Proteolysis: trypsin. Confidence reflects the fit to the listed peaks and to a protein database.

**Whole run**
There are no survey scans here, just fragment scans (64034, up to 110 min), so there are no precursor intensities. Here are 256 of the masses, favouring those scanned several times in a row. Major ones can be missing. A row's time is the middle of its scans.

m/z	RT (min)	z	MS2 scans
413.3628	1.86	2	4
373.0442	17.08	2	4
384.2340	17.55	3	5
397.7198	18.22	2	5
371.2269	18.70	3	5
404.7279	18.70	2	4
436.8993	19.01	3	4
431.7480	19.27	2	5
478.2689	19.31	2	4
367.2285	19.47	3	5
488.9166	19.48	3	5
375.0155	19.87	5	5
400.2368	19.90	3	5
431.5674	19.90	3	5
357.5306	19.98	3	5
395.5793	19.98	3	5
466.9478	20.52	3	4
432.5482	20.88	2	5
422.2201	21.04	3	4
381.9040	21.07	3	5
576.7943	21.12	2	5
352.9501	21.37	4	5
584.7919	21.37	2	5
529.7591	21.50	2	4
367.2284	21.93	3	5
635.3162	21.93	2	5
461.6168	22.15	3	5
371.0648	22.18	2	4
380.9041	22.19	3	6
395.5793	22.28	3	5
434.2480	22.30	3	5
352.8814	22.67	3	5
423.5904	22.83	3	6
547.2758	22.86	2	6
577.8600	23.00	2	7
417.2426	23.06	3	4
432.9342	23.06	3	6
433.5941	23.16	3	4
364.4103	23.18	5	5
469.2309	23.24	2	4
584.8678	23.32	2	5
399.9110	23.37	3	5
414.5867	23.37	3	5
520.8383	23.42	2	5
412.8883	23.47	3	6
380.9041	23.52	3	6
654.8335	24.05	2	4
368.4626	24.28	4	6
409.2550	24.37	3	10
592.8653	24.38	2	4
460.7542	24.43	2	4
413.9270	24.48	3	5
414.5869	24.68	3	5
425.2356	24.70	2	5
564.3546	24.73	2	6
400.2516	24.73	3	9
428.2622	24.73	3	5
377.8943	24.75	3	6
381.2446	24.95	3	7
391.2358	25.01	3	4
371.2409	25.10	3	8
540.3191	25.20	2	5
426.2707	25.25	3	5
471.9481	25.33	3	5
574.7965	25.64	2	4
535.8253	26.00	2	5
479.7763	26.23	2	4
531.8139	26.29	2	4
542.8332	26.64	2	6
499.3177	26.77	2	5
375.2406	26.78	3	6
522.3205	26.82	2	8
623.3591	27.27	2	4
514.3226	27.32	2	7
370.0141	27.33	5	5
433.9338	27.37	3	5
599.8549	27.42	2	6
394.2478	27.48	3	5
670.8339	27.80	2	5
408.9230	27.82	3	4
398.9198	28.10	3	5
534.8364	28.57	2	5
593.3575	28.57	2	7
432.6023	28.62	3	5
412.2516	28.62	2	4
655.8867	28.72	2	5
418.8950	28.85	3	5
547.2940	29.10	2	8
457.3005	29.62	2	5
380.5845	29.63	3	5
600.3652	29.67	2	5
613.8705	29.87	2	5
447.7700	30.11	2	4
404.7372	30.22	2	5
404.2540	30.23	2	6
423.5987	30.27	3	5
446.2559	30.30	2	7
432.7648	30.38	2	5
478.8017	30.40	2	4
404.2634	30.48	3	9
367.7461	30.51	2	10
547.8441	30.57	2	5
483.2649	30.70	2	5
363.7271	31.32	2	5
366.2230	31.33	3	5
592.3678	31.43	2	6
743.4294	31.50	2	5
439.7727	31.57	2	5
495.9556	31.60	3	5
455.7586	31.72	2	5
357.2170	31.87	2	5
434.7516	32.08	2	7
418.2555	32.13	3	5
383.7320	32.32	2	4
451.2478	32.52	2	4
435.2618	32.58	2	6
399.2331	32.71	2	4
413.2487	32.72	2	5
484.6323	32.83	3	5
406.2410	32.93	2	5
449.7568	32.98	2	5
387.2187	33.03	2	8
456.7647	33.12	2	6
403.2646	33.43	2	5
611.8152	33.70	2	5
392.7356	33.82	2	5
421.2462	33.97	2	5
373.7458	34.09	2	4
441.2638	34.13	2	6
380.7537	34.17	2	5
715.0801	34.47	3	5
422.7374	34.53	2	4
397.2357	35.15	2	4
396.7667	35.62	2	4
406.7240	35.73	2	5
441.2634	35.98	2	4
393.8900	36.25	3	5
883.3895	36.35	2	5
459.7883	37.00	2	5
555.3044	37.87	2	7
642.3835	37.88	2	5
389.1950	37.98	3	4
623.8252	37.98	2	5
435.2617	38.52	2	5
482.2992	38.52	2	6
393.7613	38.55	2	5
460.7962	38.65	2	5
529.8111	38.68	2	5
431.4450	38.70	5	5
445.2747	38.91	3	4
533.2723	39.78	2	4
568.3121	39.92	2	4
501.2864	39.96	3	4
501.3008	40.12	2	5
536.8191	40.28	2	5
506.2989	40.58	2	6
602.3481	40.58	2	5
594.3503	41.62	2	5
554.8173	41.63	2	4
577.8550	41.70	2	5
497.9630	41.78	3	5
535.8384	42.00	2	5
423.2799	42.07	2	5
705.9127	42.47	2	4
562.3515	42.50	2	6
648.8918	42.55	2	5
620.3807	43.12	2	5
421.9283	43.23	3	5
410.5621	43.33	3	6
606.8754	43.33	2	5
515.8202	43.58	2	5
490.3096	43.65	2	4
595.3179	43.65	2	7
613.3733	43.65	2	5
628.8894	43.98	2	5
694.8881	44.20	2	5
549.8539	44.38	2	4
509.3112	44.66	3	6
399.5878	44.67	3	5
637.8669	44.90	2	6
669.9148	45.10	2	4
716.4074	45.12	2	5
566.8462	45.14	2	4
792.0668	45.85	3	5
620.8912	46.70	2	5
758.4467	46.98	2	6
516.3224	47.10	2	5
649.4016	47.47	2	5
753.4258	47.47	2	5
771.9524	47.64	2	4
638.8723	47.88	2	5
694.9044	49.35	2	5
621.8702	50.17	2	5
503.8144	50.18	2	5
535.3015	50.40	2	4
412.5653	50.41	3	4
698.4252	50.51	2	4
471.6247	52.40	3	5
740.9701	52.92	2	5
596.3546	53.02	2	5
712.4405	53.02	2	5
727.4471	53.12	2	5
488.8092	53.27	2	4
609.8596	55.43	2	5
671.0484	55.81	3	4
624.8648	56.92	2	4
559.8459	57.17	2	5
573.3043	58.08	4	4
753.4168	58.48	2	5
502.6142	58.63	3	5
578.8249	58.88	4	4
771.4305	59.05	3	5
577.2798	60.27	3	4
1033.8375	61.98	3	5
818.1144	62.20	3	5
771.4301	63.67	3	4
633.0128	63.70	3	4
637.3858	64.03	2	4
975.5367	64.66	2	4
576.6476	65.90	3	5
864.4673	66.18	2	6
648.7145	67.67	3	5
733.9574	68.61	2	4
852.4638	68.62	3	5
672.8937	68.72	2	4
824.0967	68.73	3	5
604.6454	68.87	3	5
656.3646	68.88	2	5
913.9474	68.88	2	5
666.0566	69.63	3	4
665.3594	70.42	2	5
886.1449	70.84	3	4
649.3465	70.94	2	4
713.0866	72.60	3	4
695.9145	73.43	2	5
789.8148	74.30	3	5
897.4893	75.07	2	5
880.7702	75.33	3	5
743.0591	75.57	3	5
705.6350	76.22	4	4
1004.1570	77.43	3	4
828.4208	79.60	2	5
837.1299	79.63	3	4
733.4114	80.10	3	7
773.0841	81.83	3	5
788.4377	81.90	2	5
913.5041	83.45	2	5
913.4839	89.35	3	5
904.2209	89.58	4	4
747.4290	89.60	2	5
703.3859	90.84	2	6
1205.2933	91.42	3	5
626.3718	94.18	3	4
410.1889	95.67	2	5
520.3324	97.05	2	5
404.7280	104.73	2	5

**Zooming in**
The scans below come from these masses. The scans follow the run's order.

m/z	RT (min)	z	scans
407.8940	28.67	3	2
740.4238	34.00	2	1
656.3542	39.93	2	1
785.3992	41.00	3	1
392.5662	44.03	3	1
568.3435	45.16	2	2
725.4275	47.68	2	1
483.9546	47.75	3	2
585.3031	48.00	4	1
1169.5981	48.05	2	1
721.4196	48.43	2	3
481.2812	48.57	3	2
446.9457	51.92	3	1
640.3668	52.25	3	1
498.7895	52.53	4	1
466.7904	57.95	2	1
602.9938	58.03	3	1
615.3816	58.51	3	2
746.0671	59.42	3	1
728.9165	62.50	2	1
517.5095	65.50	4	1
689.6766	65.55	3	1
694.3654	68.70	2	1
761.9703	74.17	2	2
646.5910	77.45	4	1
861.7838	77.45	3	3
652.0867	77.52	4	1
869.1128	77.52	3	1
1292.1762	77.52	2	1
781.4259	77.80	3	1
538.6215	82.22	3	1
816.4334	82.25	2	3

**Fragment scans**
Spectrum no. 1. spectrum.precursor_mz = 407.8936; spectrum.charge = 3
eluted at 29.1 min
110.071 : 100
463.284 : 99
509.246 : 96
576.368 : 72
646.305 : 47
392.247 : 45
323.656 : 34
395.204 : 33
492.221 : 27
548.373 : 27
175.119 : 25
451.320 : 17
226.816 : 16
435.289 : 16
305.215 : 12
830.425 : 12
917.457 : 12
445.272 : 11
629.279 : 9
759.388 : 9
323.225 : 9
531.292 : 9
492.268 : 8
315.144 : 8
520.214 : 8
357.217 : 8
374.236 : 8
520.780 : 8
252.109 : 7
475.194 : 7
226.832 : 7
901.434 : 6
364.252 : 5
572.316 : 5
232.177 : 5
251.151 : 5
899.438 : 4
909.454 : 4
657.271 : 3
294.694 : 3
Identified fragments: 175.119 -> y1 +R; 395.204 -> y3 +GY; 509.246 -> y4 +N; 646.305 -> y5 +H; 323.656 -> y5²⁺; 759.388 -> y6 +L; 830.425 -> y7 +A; 392.247 -> b1 +(+304.21)-S; 463.284 -> b2 +A; 576.368 -> b3 +L; 357.217 -> b4²⁺ +H; 492.221 -> y4-NH3; 629.279 -> y5-NH3; 315.144 -> y5-NH3²⁺; 445.272 -> b2-H2O; 364.252 -> a1; 435.289 -> a2; 548.373 -> a3; 251.151 -> int LH; 252.109 -> int HN; 110.071 -> imm. H; 305.215 -> cleaved tag
Interpretation: (+304.21)-SALHNGYR - 0.99

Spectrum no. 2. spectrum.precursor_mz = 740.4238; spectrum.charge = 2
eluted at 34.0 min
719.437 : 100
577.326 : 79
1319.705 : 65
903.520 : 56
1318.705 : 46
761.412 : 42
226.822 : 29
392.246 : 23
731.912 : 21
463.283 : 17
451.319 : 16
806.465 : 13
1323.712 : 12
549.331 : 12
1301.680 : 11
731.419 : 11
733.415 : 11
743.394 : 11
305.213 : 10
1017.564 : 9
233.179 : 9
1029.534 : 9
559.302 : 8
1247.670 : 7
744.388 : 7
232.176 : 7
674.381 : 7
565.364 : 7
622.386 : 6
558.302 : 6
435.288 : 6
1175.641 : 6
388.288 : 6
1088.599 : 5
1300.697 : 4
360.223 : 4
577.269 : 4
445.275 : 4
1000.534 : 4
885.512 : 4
Identified fragments: 451.319 -> y1 +K(+304.21); 565.364 -> y2 +N; 622.386 -> y3 +G; 719.437 -> y4 +P; 360.223 -> y4²⁺; 806.465 -> y5 +S; 903.520 -> y6 +P; 1017.564 -> y7 +N; 1088.599 -> y8 +A; 392.246 -> b1 +(+304.21)-S; 463.283 -> b2 +A; 577.326 -> b3 +N; 674.381 -> b4 +P; 761.412 -> b5 +S; 1029.534 -> b8 +PGN; 885.512 -> y6-H2O; 1000.534 -> y7-NH3; 445.275 -> b2-H2O; 743.394 -> b5-H2O; 744.388 -> b5-NH3; 435.288 -> a2; 549.331 -> a3; 733.415 -> a5; 731.419 -> precursor-H2O²⁺; 731.912 -> precursor-NH3²⁺; 305.213 -> cleaved tag
Interpretation: (+304.21)-SANPSPGNK(+304.21) - 0.99

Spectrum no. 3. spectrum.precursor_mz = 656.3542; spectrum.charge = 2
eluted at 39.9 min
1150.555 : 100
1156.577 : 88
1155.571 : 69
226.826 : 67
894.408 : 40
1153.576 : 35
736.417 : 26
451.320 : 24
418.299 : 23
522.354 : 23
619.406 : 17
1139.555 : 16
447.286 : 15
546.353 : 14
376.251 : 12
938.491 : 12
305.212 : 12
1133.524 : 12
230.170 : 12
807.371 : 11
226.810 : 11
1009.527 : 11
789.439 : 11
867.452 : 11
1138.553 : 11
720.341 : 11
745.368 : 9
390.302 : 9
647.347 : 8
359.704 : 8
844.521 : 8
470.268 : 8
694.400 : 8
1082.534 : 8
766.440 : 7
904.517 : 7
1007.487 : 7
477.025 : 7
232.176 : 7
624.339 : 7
Identified fragments: 720.341 -> y7; 807.371 -> y8 +S; 894.408 -> y9 +S; 418.299 -> b1 +(+304.21)-I; 736.417 -> b5; 867.452 -> b6 +M; 938.491 -> b7 +A; 1009.527 -> b8 +A; 390.302 -> a1; 647.347 -> precursor-H2O²⁺; 305.212 -> cleaved tag
Interpretation: (+304.21)-ISSSGMAAQR - 0.99

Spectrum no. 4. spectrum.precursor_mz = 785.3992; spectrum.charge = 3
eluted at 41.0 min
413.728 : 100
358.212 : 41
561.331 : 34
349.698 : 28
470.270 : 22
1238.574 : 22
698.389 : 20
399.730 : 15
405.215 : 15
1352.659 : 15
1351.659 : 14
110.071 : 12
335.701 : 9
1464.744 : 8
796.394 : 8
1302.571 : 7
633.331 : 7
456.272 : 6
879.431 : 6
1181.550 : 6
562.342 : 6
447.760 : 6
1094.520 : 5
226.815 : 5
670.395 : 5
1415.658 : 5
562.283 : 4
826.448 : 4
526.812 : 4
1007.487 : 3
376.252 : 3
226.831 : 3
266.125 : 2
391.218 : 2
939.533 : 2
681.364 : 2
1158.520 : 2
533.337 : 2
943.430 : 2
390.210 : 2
Identified fragments: 390.210 -> y3 +QSR; 633.331 -> y6 +ATA; 796.394 -> y7 +Y; 943.430 -> y8 +M(+15.99); 1158.520 -> y10 +SQ; 1302.571 -> y12 +GS; 1415.658 -> y13 +I; 376.252 -> b1 +(+304.21)-A; 561.331 -> b3 +AN; 698.389 -> b4 +H; 349.698 -> b4²⁺; 826.448 -> b5 +Q; 413.728 -> b5²⁺; 939.533 -> b6 +I; 470.270 -> b6²⁺; 526.812 -> b7²⁺ +I; 879.431 -> y8-CH4SO; 1007.487 -> y9-CH4SO; 1094.520 -> y10-CH4SO; 1181.550 -> y11-CH4SO; 1238.574 -> y12-CH4SO; 1351.659 -> y13-CH4SO; 1464.744 -> y14-CH4SO; 681.364 -> b4-NH3; 405.215 -> b5-NH3²⁺; 533.337 -> a3; 670.395 -> a4; 266.125 -> int HQ; 110.071 -> imm. H; 1352.659 -> y13-CH4SO isotope
Interpretation: (+304.21)-AANHQIIGSSQM(+15.99)YATAQSR - 0.99

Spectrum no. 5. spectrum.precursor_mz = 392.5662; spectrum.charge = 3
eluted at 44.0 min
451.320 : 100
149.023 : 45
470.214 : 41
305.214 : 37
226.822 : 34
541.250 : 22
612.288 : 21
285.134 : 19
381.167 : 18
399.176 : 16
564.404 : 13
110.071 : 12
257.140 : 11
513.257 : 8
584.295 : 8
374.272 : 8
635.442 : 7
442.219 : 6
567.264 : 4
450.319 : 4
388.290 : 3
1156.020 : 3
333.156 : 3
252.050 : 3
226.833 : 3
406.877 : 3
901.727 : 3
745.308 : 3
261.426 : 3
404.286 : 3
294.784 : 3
Identified fragments: 451.320 -> y1 +K(+304.21); 564.404 -> y2 +L; 635.442 -> y3 +A; 285.134 -> b2 +HF; 399.176 -> b3 +N; 470.214 -> b4 +A; 541.250 -> b5 +A; 612.288 -> b6 +A; 381.167 -> b3-H2O; 257.140 -> a2; 442.219 -> a4; 513.257 -> a5; 584.295 -> a6; 333.156 -> int FNA; 110.071 -> imm. H; 305.214 -> cleaved tag
Interpretation: HFNAAALK(+304.21) - 0.99

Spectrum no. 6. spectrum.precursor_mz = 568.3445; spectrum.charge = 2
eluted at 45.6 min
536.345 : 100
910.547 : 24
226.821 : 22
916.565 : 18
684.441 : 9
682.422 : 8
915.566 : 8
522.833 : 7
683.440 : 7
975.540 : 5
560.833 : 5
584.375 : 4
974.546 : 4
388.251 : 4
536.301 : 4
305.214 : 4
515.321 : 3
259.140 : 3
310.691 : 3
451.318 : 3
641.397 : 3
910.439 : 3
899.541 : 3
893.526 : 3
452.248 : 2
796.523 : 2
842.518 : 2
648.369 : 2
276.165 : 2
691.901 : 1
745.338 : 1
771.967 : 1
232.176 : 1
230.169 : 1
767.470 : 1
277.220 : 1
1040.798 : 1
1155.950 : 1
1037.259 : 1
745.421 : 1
Identified fragments: 276.165 -> y2 +TR; 684.441 -> y6; 452.248 -> b1 +(+304.21)-M(+15.99); 648.369 -> b3 +PV; 259.140 -> y2-NH3; 584.375 -> b3-CH4SO; 683.440 -> b4-CH4SO; 796.523 -> b5-CH4SO; 842.518 -> b5-H2O; 536.345 -> precursor-CH4SO²⁺; 305.214 -> cleaved tag
Interpretation: (+304.21)-M(+15.99)PVVITR - 0.90

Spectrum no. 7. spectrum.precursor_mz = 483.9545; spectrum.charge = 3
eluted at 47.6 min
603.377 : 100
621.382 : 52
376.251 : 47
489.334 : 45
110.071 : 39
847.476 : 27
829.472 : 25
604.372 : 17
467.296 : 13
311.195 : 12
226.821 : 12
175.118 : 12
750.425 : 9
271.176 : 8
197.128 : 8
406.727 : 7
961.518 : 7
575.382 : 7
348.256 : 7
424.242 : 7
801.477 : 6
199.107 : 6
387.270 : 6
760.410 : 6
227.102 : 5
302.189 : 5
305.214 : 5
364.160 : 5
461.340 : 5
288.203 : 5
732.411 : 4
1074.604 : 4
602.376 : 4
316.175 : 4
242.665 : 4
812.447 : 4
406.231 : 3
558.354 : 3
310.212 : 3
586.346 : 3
Identified fragments: 175.118 -> y1 +R; 288.203 -> y2 +I; 387.270 -> y3 +V; 242.665 -> y4²⁺ +P; 621.382 -> y5 +H; 311.195 -> y5²⁺; 750.425 -> y6 +E; 847.476 -> y7 +P; 424.242 -> y7²⁺; 961.518 -> y8 +N; 1074.604 -> y9 +L; 376.251 -> b1 +(+304.21)-A; 489.334 -> b2 +L; 603.377 -> b3 +N; 829.472 -> b5 +PE; 271.176 -> y2-NH3; 467.296 -> y4-NH3; 732.411 -> y6-H2O; 586.346 -> b3-NH3; 812.447 -> b5-NH3; 348.256 -> a1; 461.340 -> a2; 575.382 -> a3; 801.477 -> a5; 197.128 -> int PV; 199.107 -> int PE-CO; 227.102 -> int PE; 310.212 -> int PVI; 364.160 -> int PEH; 110.071 -> imm. H; 305.214 -> cleaved tag
Interpretation: (+304.21)-ALNPEHPVIR - 0.99

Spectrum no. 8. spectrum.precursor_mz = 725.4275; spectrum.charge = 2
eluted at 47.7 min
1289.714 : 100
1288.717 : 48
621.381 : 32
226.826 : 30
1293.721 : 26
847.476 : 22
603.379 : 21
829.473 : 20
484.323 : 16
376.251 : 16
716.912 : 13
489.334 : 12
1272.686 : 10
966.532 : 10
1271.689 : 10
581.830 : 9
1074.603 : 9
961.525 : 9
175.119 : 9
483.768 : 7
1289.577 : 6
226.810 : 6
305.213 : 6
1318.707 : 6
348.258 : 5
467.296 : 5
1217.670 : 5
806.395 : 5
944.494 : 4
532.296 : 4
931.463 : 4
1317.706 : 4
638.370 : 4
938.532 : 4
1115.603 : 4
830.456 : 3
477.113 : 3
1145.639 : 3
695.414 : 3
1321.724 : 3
Same neutral mass as scan 7, in a different charge state and at about the same time. The peaks in common include that scan's b2, b3, b5, y1, y5, y7, y8 and y9.
Identified fragments: 175.119 -> y1 +R; 484.323 -> y4 +PVI; 621.381 -> y5 +H; 847.476 -> y7 +PE; 961.525 -> y8 +N; 1074.603 -> y9 +L; 376.251 -> b1 +(+304.21)-A; 489.334 -> b2 +L; 603.379 -> b3 +N; 829.473 -> b5 +PE; 966.532 -> b6 +H; 483.768 -> b6²⁺; 532.296 -> b7²⁺ +P; 581.830 -> b8²⁺ +V; 638.370 -> b9²⁺ +I; 467.296 -> y4-NH3; 830.456 -> y7-NH3; 944.494 -> y8-NH3; 348.258 -> a1; 938.532 -> a6; 716.912 -> precursor-NH3²⁺; 305.213 -> cleaved tag
Interpretation: (+304.21)-ALNPEHPVIR - 0.99

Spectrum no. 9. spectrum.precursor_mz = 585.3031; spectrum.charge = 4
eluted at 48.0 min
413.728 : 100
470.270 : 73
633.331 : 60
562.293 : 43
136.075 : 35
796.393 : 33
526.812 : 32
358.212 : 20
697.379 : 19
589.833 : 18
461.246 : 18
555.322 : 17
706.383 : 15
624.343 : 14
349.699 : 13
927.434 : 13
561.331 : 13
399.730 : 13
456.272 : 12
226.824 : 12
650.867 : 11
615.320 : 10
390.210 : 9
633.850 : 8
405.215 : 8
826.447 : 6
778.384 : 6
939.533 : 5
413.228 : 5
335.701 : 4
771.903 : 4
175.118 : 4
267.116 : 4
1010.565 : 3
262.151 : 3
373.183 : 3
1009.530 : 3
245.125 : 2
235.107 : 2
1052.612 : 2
Relative to scan 4, the neutral mass is about 15.99 Da lighter. Recurring here: scan 4's b5, b5²⁺, b6, b6²⁺, b7²⁺, y3, y6 and y7. Shifted by that mass: that scan's y8 to 927.434.
Identified fragments: 175.118 -> y1 +R; 262.151 -> y2 +S; 390.210 -> y3 +Q; 461.246 -> y4 +A; 562.293 -> y5 +T; 633.331 -> y6 +A; 796.393 -> y7 +Y; 927.434 -> y8 +M; 561.331 -> b3 +(+304.21)-AAN; 349.699 -> b4²⁺ +H; 826.447 -> b5 +Q; 413.728 -> b5²⁺; 939.533 -> b6 +I; 470.270 -> b6²⁺; 1052.612 -> b7 +I; 526.812 -> b7²⁺; 555.322 -> b8²⁺ +G; 706.383 -> b11²⁺ +SSQ; 771.903 -> b12²⁺ +M; 245.125 -> y2-NH3; 373.183 -> y3-NH3; 615.320 -> y6-H2O; 778.384 -> y7-H2O; 405.215 -> b5-NH3²⁺; 589.833 -> b9-H2O²⁺; 697.379 -> b11-H2O²⁺; 235.107 -> int YA; 136.075 -> imm. Y
Interpretation: (+304.21)-AANHQIIGSSQMYATAQSR - 0.99

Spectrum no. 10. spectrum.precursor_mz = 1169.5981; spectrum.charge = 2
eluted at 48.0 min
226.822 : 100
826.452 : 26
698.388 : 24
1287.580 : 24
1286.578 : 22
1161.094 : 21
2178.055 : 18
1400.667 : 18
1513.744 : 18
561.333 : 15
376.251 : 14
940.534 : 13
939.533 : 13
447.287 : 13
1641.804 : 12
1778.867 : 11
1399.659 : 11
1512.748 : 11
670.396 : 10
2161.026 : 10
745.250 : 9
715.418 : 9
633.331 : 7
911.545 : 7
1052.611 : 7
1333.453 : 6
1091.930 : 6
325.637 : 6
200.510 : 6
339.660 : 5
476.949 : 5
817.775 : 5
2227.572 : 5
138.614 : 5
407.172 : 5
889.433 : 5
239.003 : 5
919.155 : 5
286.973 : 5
The same neutral mass as scan 9, at another charge and at about the same time. Recurring here: that scan's b3, b5, b6, b7 and y6.
Identified fragments: 633.331 -> y6; 1286.578 -> y12; 1399.659 -> y13 +I; 1512.748 -> y14 +I; 889.433 -> y16²⁺ +HQ; 376.251 -> b1 +(+304.21)-A; 447.287 -> b2 +A; 561.333 -> b3 +N; 698.388 -> b4 +H; 826.452 -> b5 +Q; 939.533 -> b6 +I; 1052.611 -> b7 +I; 670.396 -> a4; 1161.094 -> precursor-NH3²⁺; 940.534 -> b6 isotope; 1287.580 -> y12 isotope; 1400.667 -> y13 isotope; 1513.744 -> y14 isotope
Interpretation: (+304.21)-AANHQIIGSSQMYATAQSR - 0.90

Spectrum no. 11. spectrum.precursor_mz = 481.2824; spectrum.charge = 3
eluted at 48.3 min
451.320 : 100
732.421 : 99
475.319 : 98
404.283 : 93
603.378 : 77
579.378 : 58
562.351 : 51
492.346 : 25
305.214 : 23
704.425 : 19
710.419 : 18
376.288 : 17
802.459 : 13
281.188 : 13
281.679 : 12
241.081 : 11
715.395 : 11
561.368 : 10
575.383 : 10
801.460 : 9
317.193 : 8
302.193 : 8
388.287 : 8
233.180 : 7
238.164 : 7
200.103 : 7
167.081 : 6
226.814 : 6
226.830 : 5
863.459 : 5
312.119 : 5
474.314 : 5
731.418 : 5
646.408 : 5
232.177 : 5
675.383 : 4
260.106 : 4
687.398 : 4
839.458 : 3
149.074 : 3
Identified fragments: 451.320 -> y1 +K(+304.21); 579.378 -> y2 +Q; 710.419 -> y3 +M; 839.458 -> y4 +E; 404.283 -> b1 +(+304.21)-V; 475.319 -> b2 +A; 603.378 -> b3 +Q; 732.421 -> b4 +E; 863.459 -> b5 +M; 561.368 -> y2-H2O; 562.351 -> y2-NH3; 281.679 -> y2-NH3²⁺; 715.395 -> b4-NH3; 376.288 -> a1; 575.383 -> a3; 704.425 -> a4; 200.103 -> int AQ; 260.106 -> int MQ; 305.214 -> cleaved tag
Interpretation: (+304.21)-VAQEMQK(+304.21) - 0.99

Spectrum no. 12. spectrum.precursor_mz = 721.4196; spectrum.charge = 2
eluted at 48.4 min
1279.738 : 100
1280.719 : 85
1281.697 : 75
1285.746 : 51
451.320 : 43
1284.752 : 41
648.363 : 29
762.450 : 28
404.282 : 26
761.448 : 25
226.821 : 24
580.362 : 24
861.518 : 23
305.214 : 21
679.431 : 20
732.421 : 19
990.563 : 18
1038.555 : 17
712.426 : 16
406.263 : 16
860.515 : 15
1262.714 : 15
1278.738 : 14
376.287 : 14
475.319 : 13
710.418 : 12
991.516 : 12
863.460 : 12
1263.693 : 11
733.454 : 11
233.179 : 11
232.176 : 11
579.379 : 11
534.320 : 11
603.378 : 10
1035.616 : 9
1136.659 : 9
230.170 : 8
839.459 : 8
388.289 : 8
The same neutral mass as scan 11, at another charge and at about the same time. Shared peaks include that scan's b2, b3, b4, b5, y1, y2, y3 and y4.
Identified fragments: 451.320 -> y1 +K(+304.21); 579.379 -> y2 +Q; 710.418 -> y3 +M; 839.459 -> y4 +E; 1038.555 -> y6 +AQ; 404.282 -> b1 +(+304.21)-V; 475.319 -> b2 +A; 603.378 -> b3 +Q; 732.421 -> b4 +E; 863.460 -> b5 +M; 991.516 -> b6 +Q; 376.287 -> a1; 305.214 -> cleaved tag
Interpretation: (+304.21)-VAQEMQK(+304.21) - 0.99
Apparently also in the isolation window: (+304.21)-TQNIVEK(+304.21) (2+), giving 534.320 -> b2; 580.362 -> y2; 648.363 -> b3; 679.431 -> y3; 761.448 -> b4; 860.515 -> b5

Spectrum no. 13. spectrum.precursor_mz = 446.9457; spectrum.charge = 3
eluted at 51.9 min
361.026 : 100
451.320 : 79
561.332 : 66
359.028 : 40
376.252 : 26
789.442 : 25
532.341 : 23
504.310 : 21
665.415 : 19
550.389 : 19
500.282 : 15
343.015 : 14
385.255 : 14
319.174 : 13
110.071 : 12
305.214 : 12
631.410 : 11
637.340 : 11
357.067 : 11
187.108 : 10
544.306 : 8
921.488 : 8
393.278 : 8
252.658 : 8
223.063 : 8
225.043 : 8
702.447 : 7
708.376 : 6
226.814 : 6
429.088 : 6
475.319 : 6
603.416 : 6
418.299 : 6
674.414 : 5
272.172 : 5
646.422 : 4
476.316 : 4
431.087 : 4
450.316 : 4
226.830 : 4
Identified fragments: 451.320 -> y1 +K(+304.21); 550.389 -> y2 +V; 665.415 -> y3 +D; 376.252 -> b1 +(+304.21)-A; 504.310 -> b2 +Q; 561.332 -> b3 +G; 674.414 -> b4 +L; 789.442 -> b5 +D; 544.306 -> b3-NH3; 476.316 -> a2; 646.422 -> a4; 305.214 -> cleaved tag
Interpretation: (+304.21)-AQGLDVK(+304.21) - 0.95
Apparently also in the isolation window: (+304.21)-IGGVAHDLPR (3+), giving 272.172 -> y2; 385.255 -> y3; 475.319 -> b2; 500.282 -> y4; 532.341 -> b3; 631.410 -> b4; 637.340 -> y5; 702.447 -> b5; 708.376 -> y6; 921.488 -> y9

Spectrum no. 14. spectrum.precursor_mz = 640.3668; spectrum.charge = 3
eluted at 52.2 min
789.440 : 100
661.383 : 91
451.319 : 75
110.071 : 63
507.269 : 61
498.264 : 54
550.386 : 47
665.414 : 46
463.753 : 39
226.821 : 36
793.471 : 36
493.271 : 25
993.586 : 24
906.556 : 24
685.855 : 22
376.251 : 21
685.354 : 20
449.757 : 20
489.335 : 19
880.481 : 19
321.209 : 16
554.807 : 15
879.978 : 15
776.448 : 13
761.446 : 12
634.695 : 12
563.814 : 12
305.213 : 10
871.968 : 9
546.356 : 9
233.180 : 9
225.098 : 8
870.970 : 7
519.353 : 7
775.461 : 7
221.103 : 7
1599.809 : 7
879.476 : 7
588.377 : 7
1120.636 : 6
Identified fragments: 451.319 -> y1 +K(+304.21); 550.386 -> y2 +V; 665.414 -> y3 +D; 793.471 -> y4 +Q; 906.556 -> y5 +L; 993.586 -> y6 +S; 376.251 -> b1 +(+304.21)-A; 489.335 -> b2 +L; 546.356 -> b3 +G; 661.383 -> b4 +D; 789.440 -> b5 +Q; 463.753 -> b6²⁺ +H; 507.269 -> b7²⁺ +S; 563.814 -> b8²⁺ +L; 685.354 -> b10²⁺ +QD; 775.461 -> y4-H2O; 776.448 -> y4-NH3; 498.264 -> b7-H2O²⁺; 554.807 -> b8-H2O²⁺; 761.446 -> a5; 634.695 -> precursor-NH3³⁺; 225.098 -> int HS; 110.071 -> imm. H; 305.213 -> cleaved tag; 685.855 -> b10²⁺ isotope
Interpretation: (+304.21)-ALGDQHSLQDVK(+304.21) - 0.99

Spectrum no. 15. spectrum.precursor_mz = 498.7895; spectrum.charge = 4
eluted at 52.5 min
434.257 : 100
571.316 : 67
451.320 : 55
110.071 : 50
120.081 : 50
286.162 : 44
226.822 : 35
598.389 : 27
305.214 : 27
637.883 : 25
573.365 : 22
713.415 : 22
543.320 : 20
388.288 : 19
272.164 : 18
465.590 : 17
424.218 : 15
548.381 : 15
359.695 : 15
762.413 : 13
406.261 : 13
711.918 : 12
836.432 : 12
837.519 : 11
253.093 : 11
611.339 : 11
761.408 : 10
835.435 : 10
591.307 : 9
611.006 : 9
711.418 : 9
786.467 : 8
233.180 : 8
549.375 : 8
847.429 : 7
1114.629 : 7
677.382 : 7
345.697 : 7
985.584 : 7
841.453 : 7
Identified fragments: 451.320 -> y1 +K(+304.21); 598.389 -> y2 +F; 713.415 -> y3 +D; 573.365 -> y4²⁺ +K(+304.21); 637.883 -> y5²⁺ +E; 711.418 -> y6²⁺ +F; 434.257 -> b1 +(+304.21)-E; 571.316 -> b2 +H; 286.162 -> b2²⁺; 359.695 -> b3²⁺ +F; 847.429 -> b4 +E; 424.218 -> b4²⁺; 465.590 -> b6³⁺ +K(+304.21)D; 762.413 -> b7-H2O²⁺; 406.261 -> a1; 543.320 -> a2; 677.382 -> int EK(+304.21)D; 110.071 -> imm. H; 120.081 -> imm. F; 305.214 -> cleaved tag; 711.918 -> y6²⁺ isotope
Interpretation: (+304.21)-EHFEK(+304.21)DFK(+304.21) - 0.99

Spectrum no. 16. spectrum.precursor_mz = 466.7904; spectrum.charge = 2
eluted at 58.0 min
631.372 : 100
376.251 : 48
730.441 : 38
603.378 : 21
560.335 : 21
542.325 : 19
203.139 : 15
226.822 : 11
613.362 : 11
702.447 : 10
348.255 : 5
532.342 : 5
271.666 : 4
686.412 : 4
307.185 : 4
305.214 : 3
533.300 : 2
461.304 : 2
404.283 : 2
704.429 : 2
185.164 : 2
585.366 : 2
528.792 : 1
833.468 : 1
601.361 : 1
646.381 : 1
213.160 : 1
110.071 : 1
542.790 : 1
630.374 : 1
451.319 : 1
Identified fragments: 203.139 -> y2 +LA; 376.251 -> b1 +(+304.21)-A; 560.335 -> b3 +PS; 631.372 -> b4 +A; 730.441 -> b5 +V; 542.325 -> b3-H2O; 613.362 -> b4-H2O; 348.255 -> a1; 532.342 -> a3; 603.378 -> a4; 702.447 -> a5; 185.164 -> int VL-CO; 213.160 -> int VL; 305.214 -> cleaved tag
Interpretation: (+304.21)-APSAVLA - 0.50

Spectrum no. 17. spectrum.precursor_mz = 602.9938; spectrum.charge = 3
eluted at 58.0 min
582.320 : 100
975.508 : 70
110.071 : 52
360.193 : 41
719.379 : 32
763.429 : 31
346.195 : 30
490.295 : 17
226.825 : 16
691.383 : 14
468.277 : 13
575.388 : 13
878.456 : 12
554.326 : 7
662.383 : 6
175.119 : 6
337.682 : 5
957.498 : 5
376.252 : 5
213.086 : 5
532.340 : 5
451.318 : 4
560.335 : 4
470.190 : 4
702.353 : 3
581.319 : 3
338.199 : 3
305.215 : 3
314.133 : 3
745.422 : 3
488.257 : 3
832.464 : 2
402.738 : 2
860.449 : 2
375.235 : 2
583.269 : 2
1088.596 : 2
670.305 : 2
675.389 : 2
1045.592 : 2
Identified fragments: 175.119 -> y1 +R; 375.235 -> y3 +SI; 662.383 -> y6 +SSL; 763.429 -> y7 +T; 878.456 -> y8 +D; 975.508 -> y9 +P; 488.257 -> y9²⁺; 1088.596 -> y10 +I; 468.277 -> b1 +(+304.21)-Y; 582.320 -> b2 +N; 719.379 -> b3 +H; 360.193 -> b3²⁺; 832.464 -> b4 +I; 745.422 -> y7-H2O; 860.449 -> y8-H2O; 957.498 -> y9-H2O; 702.353 -> b3-NH3; 554.326 -> a2; 691.383 -> a3; 213.086 -> int PD; 314.133 -> int PDT; 110.071 -> imm. H; 305.215 -> cleaved tag
Interpretation: (+304.21)-YNHIPDTSSLSIR - 0.99

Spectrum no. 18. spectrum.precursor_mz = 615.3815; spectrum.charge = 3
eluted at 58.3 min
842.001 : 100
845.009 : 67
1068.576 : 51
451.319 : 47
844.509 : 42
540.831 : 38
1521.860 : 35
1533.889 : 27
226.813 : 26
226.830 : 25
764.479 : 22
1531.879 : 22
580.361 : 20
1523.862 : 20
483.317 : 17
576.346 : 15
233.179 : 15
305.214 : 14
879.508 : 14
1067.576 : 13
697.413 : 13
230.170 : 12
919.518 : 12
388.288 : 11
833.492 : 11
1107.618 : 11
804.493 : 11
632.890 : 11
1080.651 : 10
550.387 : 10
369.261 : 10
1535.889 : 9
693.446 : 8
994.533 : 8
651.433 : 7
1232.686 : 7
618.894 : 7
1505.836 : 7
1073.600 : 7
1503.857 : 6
Identified fragments: 451.319 -> y1 +K(+304.21); 693.446 -> y3 +EL; 764.479 -> y4 +A; 879.508 -> y5 +D; 1107.618 -> y7 +VE; 369.261 -> b1²⁺ +(+304.21)-K(+304.21); 483.317 -> b3²⁺ +VE; 1080.651 -> b4 +D; 540.831 -> b4²⁺; 576.346 -> b5²⁺ +A; 697.413 -> b7²⁺ +EL; 305.214 -> cleaved tag
Interpretation: (+304.21)-K(+304.21)VEDAELK(+304.21) - 0.80 or (+304.21)-K(+304.21)VEDALEK(+304.21) - 0.20

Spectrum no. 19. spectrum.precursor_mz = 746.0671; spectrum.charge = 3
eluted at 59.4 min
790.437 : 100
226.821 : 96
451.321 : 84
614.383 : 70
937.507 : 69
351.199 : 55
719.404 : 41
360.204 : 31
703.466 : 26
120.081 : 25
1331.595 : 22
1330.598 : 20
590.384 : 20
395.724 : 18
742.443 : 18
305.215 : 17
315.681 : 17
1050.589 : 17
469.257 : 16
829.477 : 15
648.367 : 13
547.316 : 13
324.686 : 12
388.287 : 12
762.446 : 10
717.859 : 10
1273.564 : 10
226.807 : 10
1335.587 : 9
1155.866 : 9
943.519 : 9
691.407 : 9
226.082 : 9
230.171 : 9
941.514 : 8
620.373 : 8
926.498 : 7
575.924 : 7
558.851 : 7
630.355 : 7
Identified fragments: 451.321 -> y1 +K(+304.21); 614.383 -> y2 +Y; 742.443 -> y3 +Q; 829.477 -> y4 +S; 943.519 -> y5 +N; 547.316 -> b2 +(+304.21)-NQ; 648.367 -> b3 +T; 719.404 -> b4 +A; 790.437 -> b5 +A; 937.507 -> b6 +F; 1050.589 -> b7 +I; 926.498 -> y5-NH3; 630.355 -> b3-H2O; 620.373 -> a3; 691.407 -> a4; 762.446 -> a5; 120.081 -> imm. F; 305.215 -> cleaved tag
Interpretation: (+304.21)-NQTAAFINENSQYK(+304.21) - 0.99

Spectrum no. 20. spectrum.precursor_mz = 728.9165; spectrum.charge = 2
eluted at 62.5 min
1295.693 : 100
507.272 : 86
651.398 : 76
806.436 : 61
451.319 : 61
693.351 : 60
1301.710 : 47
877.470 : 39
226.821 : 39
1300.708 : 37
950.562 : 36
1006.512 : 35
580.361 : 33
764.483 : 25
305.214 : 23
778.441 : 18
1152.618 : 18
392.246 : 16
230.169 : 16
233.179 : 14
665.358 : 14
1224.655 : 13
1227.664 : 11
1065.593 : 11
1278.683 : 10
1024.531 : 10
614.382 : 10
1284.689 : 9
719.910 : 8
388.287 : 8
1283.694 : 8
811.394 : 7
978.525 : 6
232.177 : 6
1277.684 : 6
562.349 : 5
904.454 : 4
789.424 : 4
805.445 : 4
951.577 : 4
Identified fragments: 451.319 -> y1 +K(+304.21); 580.361 -> y2 +E; 651.398 -> y3 +A; 764.483 -> y4 +I; 950.562 -> y5 +W; 1065.593 -> y6 +D; 392.246 -> b1 +(+304.21)-S; 507.272 -> b2 +D; 693.351 -> b3 +W; 806.436 -> b4 +I; 877.470 -> b5 +A; 1006.512 -> b6 +E; 562.349 -> y2-H2O; 665.358 -> a3; 778.441 -> a4; 978.525 -> a6; 719.910 -> precursor-H2O²⁺; 305.214 -> cleaved tag
Interpretation: (+304.21)-SDWIAEK(+304.21) - 0.99

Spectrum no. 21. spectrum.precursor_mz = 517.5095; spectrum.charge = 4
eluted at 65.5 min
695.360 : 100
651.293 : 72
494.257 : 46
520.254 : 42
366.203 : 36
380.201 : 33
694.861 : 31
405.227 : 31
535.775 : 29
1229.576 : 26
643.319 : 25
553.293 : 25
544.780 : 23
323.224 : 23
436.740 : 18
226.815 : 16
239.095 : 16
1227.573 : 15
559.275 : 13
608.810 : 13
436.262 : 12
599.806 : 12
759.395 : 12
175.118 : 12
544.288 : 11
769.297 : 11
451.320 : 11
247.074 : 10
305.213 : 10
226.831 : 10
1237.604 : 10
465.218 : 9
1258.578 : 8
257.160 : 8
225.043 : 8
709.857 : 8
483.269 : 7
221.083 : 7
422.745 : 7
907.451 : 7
Identified fragments: 175.118 -> y1 +R; 405.227 -> y3 +MV; 520.254 -> y4 +D; 651.293 -> y5 +M; 759.395 -> b4; 380.201 -> b4²⁺; 436.740 -> b5²⁺ +I; 494.257 -> b6²⁺ +D; 544.780 -> b7²⁺ +T; 608.810 -> b8²⁺ +Q; 257.160 -> y2-NH3; 535.775 -> b7-H2O²⁺; 599.806 -> b8-H2O²⁺; 643.319 -> b9-H2O²⁺; 247.074 -> int MD; 305.213 -> cleaved tag
Interpretation: (+304.21)-TSEHIDTQSIMDMVR - 0.99

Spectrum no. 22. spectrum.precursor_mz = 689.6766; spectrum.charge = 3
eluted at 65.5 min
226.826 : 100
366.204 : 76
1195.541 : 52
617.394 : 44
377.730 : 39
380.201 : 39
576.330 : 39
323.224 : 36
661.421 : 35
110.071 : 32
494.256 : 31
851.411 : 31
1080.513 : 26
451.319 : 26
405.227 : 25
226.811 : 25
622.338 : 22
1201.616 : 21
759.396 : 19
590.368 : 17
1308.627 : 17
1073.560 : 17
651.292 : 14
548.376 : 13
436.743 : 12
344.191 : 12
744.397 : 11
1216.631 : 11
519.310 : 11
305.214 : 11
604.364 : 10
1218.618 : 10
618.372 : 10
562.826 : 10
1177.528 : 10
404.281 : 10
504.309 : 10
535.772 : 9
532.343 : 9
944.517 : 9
The same neutral mass as scan 21, in a different charge state and at about the same time. Shared peaks include scan 21's b4, b4²⁺, b5²⁺, b6²⁺, y3 and y5.
Identified fragments: 405.227 -> y3 +MVR; 651.292 -> y5 +MD; 851.411 -> y7 +SI; 1080.513 -> y9 +TQ; 1195.541 -> y10 +D; 1308.627 -> y11 +I; 622.338 -> b3 +(+304.21)-TSE; 759.396 -> b4 +H; 380.201 -> b4²⁺; 436.743 -> b5²⁺ +I; 494.256 -> b6²⁺ +D; 1177.528 -> y10-H2O; 535.772 -> b7-H2O²⁺; 110.071 -> imm. H; 305.214 -> cleaved tag
Interpretation: (+304.21)-TSEHIDTQSIMDMVR - 0.99

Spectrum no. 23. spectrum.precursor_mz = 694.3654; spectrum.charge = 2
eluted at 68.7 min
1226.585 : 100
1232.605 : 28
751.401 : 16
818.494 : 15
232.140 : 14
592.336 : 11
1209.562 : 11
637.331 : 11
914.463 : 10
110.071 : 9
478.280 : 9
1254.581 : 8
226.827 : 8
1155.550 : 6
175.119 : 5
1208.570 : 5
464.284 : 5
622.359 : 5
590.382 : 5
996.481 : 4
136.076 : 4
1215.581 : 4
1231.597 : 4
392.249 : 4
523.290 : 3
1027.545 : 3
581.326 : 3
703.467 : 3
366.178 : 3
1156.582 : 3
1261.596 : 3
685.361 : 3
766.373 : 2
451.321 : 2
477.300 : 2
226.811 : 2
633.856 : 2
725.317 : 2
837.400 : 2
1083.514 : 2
Identified fragments: 175.119 -> y1 +R; 232.140 -> y2 +G; 637.331 -> y5 +YLE; 766.373 -> y6 +E; 996.481 -> y8 +MV; 392.249 -> b1 +(+304.21)-S; 523.290 -> b2 +M; 622.359 -> b3 +V; 751.401 -> b4 +E; 914.463 -> b5 +Y; 1027.545 -> b6 +L; 1156.582 -> b7 +E; 685.361 -> precursor-H2O²⁺; 136.076 -> imm. Y
Interpretation: (+304.21)-SMVEYLEGR - 0.99

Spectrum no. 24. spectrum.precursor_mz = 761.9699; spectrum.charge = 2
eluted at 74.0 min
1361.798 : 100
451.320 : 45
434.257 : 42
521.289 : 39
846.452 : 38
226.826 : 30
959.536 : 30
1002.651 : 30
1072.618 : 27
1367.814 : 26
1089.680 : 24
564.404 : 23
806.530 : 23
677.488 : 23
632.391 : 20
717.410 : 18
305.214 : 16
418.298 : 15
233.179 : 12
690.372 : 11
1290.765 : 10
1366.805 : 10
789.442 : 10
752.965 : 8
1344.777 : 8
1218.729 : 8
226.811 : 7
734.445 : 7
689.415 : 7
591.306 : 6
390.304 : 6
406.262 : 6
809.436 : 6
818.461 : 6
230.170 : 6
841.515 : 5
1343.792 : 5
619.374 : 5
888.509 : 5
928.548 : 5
Identified fragments: 451.320 -> y1 +K(+304.21); 564.404 -> y2 +L; 677.488 -> y3 +L; 806.530 -> y4 +E; 1002.651 -> y6 +PV; 1089.680 -> y7 +S; 434.257 -> b1 +(+304.21)-E; 521.289 -> b2 +S; 717.410 -> b4 +PV; 846.452 -> b5 +E; 959.536 -> b6 +L; 1072.618 -> b7 +L; 406.262 -> a1; 689.415 -> a4; 818.461 -> a5; 752.965 -> precursor-H2O²⁺; 305.214 -> cleaved tag
Interpretation: (+304.21)-ESPVELLK(+304.21) - 0.99

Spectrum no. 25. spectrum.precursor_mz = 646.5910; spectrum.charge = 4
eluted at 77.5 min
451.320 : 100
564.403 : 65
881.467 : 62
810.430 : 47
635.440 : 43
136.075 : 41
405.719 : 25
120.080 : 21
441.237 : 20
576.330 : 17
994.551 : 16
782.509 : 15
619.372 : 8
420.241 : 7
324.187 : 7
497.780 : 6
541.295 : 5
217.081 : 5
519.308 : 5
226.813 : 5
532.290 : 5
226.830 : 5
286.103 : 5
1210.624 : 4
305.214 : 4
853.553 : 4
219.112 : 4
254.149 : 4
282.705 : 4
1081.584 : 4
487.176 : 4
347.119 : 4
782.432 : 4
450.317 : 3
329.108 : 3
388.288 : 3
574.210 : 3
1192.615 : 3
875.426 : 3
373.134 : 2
Identified fragments: 451.320 -> y1 +K(+304.21); 564.403 -> y2 +L; 282.705 -> y2²⁺; 635.440 -> y3 +A; 782.509 -> y4 +F; 853.553 -> y5 +A; 420.241 -> b1 +(+304.21)-D; 519.308 -> b2 +V; 576.330 -> b3 +G; 810.430 -> b5 +AY; 881.467 -> b6 +A; 994.551 -> b7 +L; 1081.584 -> b8 +S; 1210.624 -> b9 +E; 1192.615 -> b9-H2O; 782.432 -> a5; 217.081 -> int SE; 219.112 -> int AF; 347.119 -> int SGSD; 120.080 -> imm. F; 136.075 -> imm. Y; 305.214 -> cleaved tag
Interpretation: (+304.21)-DVGAYALSESSSGSDAFALK(+304.21) - 0.99

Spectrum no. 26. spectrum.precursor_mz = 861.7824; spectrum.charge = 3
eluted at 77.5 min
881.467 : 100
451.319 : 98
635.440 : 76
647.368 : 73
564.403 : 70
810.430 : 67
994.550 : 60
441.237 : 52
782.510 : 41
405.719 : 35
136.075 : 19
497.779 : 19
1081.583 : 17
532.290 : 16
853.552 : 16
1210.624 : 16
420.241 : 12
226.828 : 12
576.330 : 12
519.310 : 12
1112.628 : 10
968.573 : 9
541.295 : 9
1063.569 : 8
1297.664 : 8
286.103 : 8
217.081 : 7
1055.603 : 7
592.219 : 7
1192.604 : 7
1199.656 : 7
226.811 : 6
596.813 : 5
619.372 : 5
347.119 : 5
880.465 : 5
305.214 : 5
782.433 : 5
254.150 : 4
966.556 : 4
The same neutral mass as scan 25, in a different charge state and at about the same time. Shared peaks include that scan's b7, b8, b9, y1, y2, y3, y4 and y5.
Identified fragments: 451.319 -> y1 +K(+304.21); 564.403 -> y2 +L; 635.440 -> y3 +A; 782.510 -> y4 +F; 853.552 -> y5 +A; 968.573 -> y6 +D; 1055.603 -> y7 +S; 1112.628 -> y8 +G; 1199.656 -> y9 +S; 420.241 -> b1 +(+304.21)-D; 519.310 -> b2 +V; 576.330 -> b3 +G; 647.368 -> b4 +A; 810.430 -> b5 +Y; 881.467 -> b6 +A; 994.550 -> b7 +L; 1081.583 -> b8 +S; 1210.624 -> b9 +E; 1297.664 -> b10 +S; 1063.569 -> b8-H2O; 619.372 -> a4; 782.433 -> a5; 966.556 -> a7; 217.081 -> int SE; 347.119 -> int SGSD; 136.075 -> imm. Y; 305.214 -> cleaved tag
Interpretation: (+304.21)-DVGAYALSESSSGSDAFALK(+304.21) - 0.99

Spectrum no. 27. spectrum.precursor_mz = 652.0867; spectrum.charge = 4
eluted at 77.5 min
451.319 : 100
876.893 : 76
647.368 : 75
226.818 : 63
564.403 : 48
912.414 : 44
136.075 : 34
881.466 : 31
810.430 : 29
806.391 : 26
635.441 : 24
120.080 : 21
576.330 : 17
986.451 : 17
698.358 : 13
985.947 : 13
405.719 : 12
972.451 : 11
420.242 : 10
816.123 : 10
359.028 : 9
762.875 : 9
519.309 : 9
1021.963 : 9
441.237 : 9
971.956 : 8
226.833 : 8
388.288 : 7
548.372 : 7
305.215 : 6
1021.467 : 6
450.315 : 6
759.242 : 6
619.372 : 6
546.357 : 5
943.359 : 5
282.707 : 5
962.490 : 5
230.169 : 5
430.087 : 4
Against scan 25, this peptide measures about 21.98 Da heavier. Shared peaks include scan 25's b2, b3, b5, b6, y1, y2, y2²⁺ and y3.
Identified fragments: 451.319 -> y1 +K(+304.21); 564.403 -> y2 +L; 282.707 -> y2²⁺; 635.441 -> y3 +A; 698.358 -> y11²⁺; 762.875 -> y12²⁺ +E; 806.391 -> y13²⁺ +S; 420.242 -> b1 +(+304.21)-D; 519.309 -> b2 +V; 576.330 -> b3 +G; 647.368 -> b4 +A; 810.430 -> b5 +Y; 881.466 -> b6 +A; 619.372 -> a4; 120.080 -> imm. F; 136.075 -> imm. Y; 305.215 -> cleaved tag
Interpretation: (+304.21)-DVGAYALSESSSGSDAFALK(+304.21), carrying a sodium ion in place of a proton (+21.982 Da) at an undetermined site - 0.90

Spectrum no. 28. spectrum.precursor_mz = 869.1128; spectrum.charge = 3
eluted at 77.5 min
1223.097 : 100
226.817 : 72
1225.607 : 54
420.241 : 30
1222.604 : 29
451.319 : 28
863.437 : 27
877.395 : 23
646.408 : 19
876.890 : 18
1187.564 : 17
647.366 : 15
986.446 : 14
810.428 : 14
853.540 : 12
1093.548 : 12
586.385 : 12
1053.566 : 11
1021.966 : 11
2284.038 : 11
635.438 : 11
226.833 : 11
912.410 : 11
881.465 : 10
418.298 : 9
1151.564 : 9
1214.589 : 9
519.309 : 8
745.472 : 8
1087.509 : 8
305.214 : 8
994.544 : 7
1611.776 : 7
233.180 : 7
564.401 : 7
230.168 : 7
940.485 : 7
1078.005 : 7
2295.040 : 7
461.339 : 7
The same neutral mass as scan 27, in a different charge state and at about the same time. Recurring here: scan 27's b1, b2, b4, b5, b6, y1, y2 and y3.
Identified fragments: 451.319 -> y1 +K(+304.21); 564.401 -> y2 +L; 635.438 -> y3 +A; 853.540 -> y5 +AF; 1611.776 -> y13; 1093.548 -> y19²⁺; 420.241 -> b1 +(+304.21)-D; 519.309 -> b2 +V; 647.366 -> b4 +GA; 810.428 -> b5 +Y; 881.465 -> b6 +A; 994.544 -> b7 +L; 863.437 -> precursor-NH3³⁺; 305.214 -> cleaved tag
Interpretation: (+304.21)-DVGAYALSESSSGSDAFALK(+304.21) plus a sodium ion in place of a proton (+21.982 Da), site not determined - 0.90

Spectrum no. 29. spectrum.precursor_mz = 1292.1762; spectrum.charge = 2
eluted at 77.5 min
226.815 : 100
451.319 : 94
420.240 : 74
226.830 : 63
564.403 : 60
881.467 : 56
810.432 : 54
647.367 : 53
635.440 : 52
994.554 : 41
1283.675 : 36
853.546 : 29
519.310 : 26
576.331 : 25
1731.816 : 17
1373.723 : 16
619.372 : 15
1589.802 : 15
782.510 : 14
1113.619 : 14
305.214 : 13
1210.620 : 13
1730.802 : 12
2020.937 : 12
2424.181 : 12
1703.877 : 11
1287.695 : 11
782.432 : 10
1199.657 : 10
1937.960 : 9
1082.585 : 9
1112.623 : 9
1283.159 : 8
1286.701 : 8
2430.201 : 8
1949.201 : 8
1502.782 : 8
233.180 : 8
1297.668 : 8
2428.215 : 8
The same neutral mass as scan 25, at another charge and at about the same time. The peaks in common include scan 25's b6, b7, b9, y1, y2, y3, y4 and y5.
Identified fragments: 451.319 -> y1 +K(+304.21); 564.403 -> y2 +L; 635.440 -> y3 +A; 782.510 -> y4 +F; 853.546 -> y5 +A; 1112.623 -> y8 +GSD; 1199.657 -> y9 +S; 1286.701 -> y10 +S; 1373.723 -> y11 +S; 1589.802 -> y13 +SE; 420.240 -> b1 +(+304.21)-D; 519.310 -> b2 +V; 576.331 -> b3 +G; 647.367 -> b4 +A; 810.432 -> b5 +Y; 881.467 -> b6 +A; 994.554 -> b7 +L; 1210.620 -> b9 +SE; 1297.668 -> b10 +S; 1730.802 -> b15; 619.372 -> a4; 782.432 -> a5; 1283.159 -> precursor-H2O²⁺; 305.214 -> cleaved tag; 1287.695 -> y10 isotope; 1731.816 -> b15 isotope
Interpretation: (+304.21)-DVGAYALSESSSGSDAFALK(+304.21) - 0.99

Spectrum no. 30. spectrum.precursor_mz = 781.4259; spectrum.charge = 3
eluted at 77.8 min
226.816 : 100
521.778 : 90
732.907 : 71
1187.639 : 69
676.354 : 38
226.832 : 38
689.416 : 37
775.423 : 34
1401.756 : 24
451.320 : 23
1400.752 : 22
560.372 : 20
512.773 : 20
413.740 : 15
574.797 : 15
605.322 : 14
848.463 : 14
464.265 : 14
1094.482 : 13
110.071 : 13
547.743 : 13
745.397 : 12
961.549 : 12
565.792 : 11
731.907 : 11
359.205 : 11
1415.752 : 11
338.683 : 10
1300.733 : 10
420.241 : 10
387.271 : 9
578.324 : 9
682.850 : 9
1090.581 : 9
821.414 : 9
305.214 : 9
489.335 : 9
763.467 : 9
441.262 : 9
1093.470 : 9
Identified fragments: 359.205 -> y3 +PSR; 848.463 -> y7; 961.549 -> y8 +I; 1090.581 -> y9 +Q(+0.98); 1187.639 -> y10 +P; 1300.733 -> y11 +L; 1415.752 -> y12 +D; 489.335 -> b2 +(+304.21)-AI; 560.372 -> b3 +A; 689.416 -> b4 +E; 413.740 -> b5²⁺ +H; 464.265 -> b6²⁺ +T; 521.778 -> b7²⁺ +D; 578.324 -> b8²⁺ +L; 512.773 -> b7-H2O²⁺; 682.850 -> b10-NH3²⁺; 775.423 -> precursor-H2O³⁺; 110.071 -> imm. H; 305.214 -> cleaved tag
Interpretation: (+304.21)-AIAEHTDLPQ(+0.98)ILYNVPSR - 0.98

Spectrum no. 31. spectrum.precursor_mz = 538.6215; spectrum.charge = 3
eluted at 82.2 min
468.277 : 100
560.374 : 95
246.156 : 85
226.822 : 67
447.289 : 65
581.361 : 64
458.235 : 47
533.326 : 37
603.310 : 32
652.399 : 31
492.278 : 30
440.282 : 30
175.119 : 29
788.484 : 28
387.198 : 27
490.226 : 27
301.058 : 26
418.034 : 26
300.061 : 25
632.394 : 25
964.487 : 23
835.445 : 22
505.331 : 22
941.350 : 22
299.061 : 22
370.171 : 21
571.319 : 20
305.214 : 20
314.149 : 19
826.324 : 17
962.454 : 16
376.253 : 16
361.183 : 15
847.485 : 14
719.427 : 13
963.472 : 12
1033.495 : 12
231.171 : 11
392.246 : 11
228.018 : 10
Identified fragments: 175.119 -> y1 +R; 246.156 -> y2 +A; 361.183 -> y3 +D; 490.226 -> y4 +E; 603.310 -> y5 +L; 962.454 -> y8 +ET(-18.01)F; 1033.495 -> y9 +A; 468.277 -> b1 +(+304.21)-Y; 581.361 -> b2 +I; 652.399 -> b3 +A; 440.282 -> a1; 305.214 -> cleaved tag
Interpretation: (+304.21)-YIAET(-18.01)FLEDAR - 0.60 or (+304.21)-YIAE(-18.01)TFLEDAR - 0.30

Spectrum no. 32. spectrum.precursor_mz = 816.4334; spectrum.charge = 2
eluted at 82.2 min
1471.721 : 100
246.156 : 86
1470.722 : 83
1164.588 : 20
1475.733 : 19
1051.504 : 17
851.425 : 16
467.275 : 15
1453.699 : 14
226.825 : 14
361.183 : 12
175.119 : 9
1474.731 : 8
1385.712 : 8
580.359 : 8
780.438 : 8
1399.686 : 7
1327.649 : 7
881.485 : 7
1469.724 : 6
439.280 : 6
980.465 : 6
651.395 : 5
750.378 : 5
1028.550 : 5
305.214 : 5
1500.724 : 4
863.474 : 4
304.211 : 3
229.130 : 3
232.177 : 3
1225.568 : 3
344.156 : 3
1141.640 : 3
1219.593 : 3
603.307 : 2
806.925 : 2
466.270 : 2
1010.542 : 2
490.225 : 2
Identified fragments: 175.119 -> y1 +R; 246.156 -> y2 +A; 361.183 -> y3 +D; 490.225 -> y4 +E; 603.307 -> y5 +L; 750.378 -> y6 +F; 851.425 -> y7 +T; 980.465 -> y8 +E; 1051.504 -> y9 +A; 1164.588 -> y10 +I; 229.130 -> y2-NH3; 344.156 -> y3-NH3; 305.214 -> cleaved tag
Interpretation: (+304.21)-YIAETFLEDAR - 0.99

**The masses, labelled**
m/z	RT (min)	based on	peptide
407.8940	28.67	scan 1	(+304.21)-SALHNGYR
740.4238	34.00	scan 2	(+304.21)-SANPSPGNK(+304.21)
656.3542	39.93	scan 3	(+304.21)-ISSSGMAAQR
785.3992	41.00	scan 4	(+304.21)-AANHQIIGSSQM(+15.99)YATAQSR
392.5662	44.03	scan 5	HFNAAALK(+304.21)
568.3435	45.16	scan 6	(+304.21)-M(+15.99)PVVITR
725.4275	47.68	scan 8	(+304.21)-ALNPEHPVIR
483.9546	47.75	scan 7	(+304.21)-ALNPEHPVIR
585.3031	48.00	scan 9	(+304.21)-AANHQIIGSSQMYATAQSR
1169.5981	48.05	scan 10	(+304.21)-AANHQIIGSSQMYATAQSR
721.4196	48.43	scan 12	(+304.21)-VAQEMQK(+304.21)
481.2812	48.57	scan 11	(+304.21)-VAQEMQK(+304.21)
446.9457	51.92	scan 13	(+304.21)-AQGLDVK(+304.21)
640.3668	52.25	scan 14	(+304.21)-ALGDQHSLQDVK(+304.21)
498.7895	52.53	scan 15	(+304.21)-EHFEK(+304.21)DFK(+304.21)
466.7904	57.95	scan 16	(+304.21)-APSAVLA (uncertain)
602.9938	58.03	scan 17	(+304.21)-YNHIPDTSSLSIR
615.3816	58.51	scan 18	(+304.21)-K(+304.21)VEDAELK(+304.21) (uncertain)
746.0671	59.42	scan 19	(+304.21)-NQTAAFINENSQYK(+304.21)
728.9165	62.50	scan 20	(+304.21)-SDWIAEK(+304.21)
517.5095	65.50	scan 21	(+304.21)-TSEHIDTQSIMDMVR
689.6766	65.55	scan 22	(+304.21)-TSEHIDTQSIMDMVR
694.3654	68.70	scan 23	(+304.21)-SMVEYLEGR
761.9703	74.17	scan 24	(+304.21)-ESPVELLK(+304.21)
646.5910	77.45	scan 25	(+304.21)-DVGAYALSESSSGSDAFALK(+304.21)
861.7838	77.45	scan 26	(+304.21)-DVGAYALSESSSGSDAFALK(+304.21)
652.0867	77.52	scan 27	(+304.21)-DVGAYALSESSSGSDAFALK(+304.21) + a sodium ion in place of a proton (+21.982 Da) (site open)
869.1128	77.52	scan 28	(+304.21)-DVGAYALSESSSGSDAFALK(+304.21) with a sodium ion in place of a proton (+21.982 Da); the site is not settled
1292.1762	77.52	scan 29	(+304.21)-DVGAYALSESSSGSDAFALK(+304.21)
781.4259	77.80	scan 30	(+304.21)-AIAEHTDLPQ(+0.98)ILYNVPSR
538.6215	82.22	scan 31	(+304.21)-YIAET(-18.01)FLEDAR (site uncertain)
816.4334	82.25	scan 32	(+304.21)-YIAETFLEDAR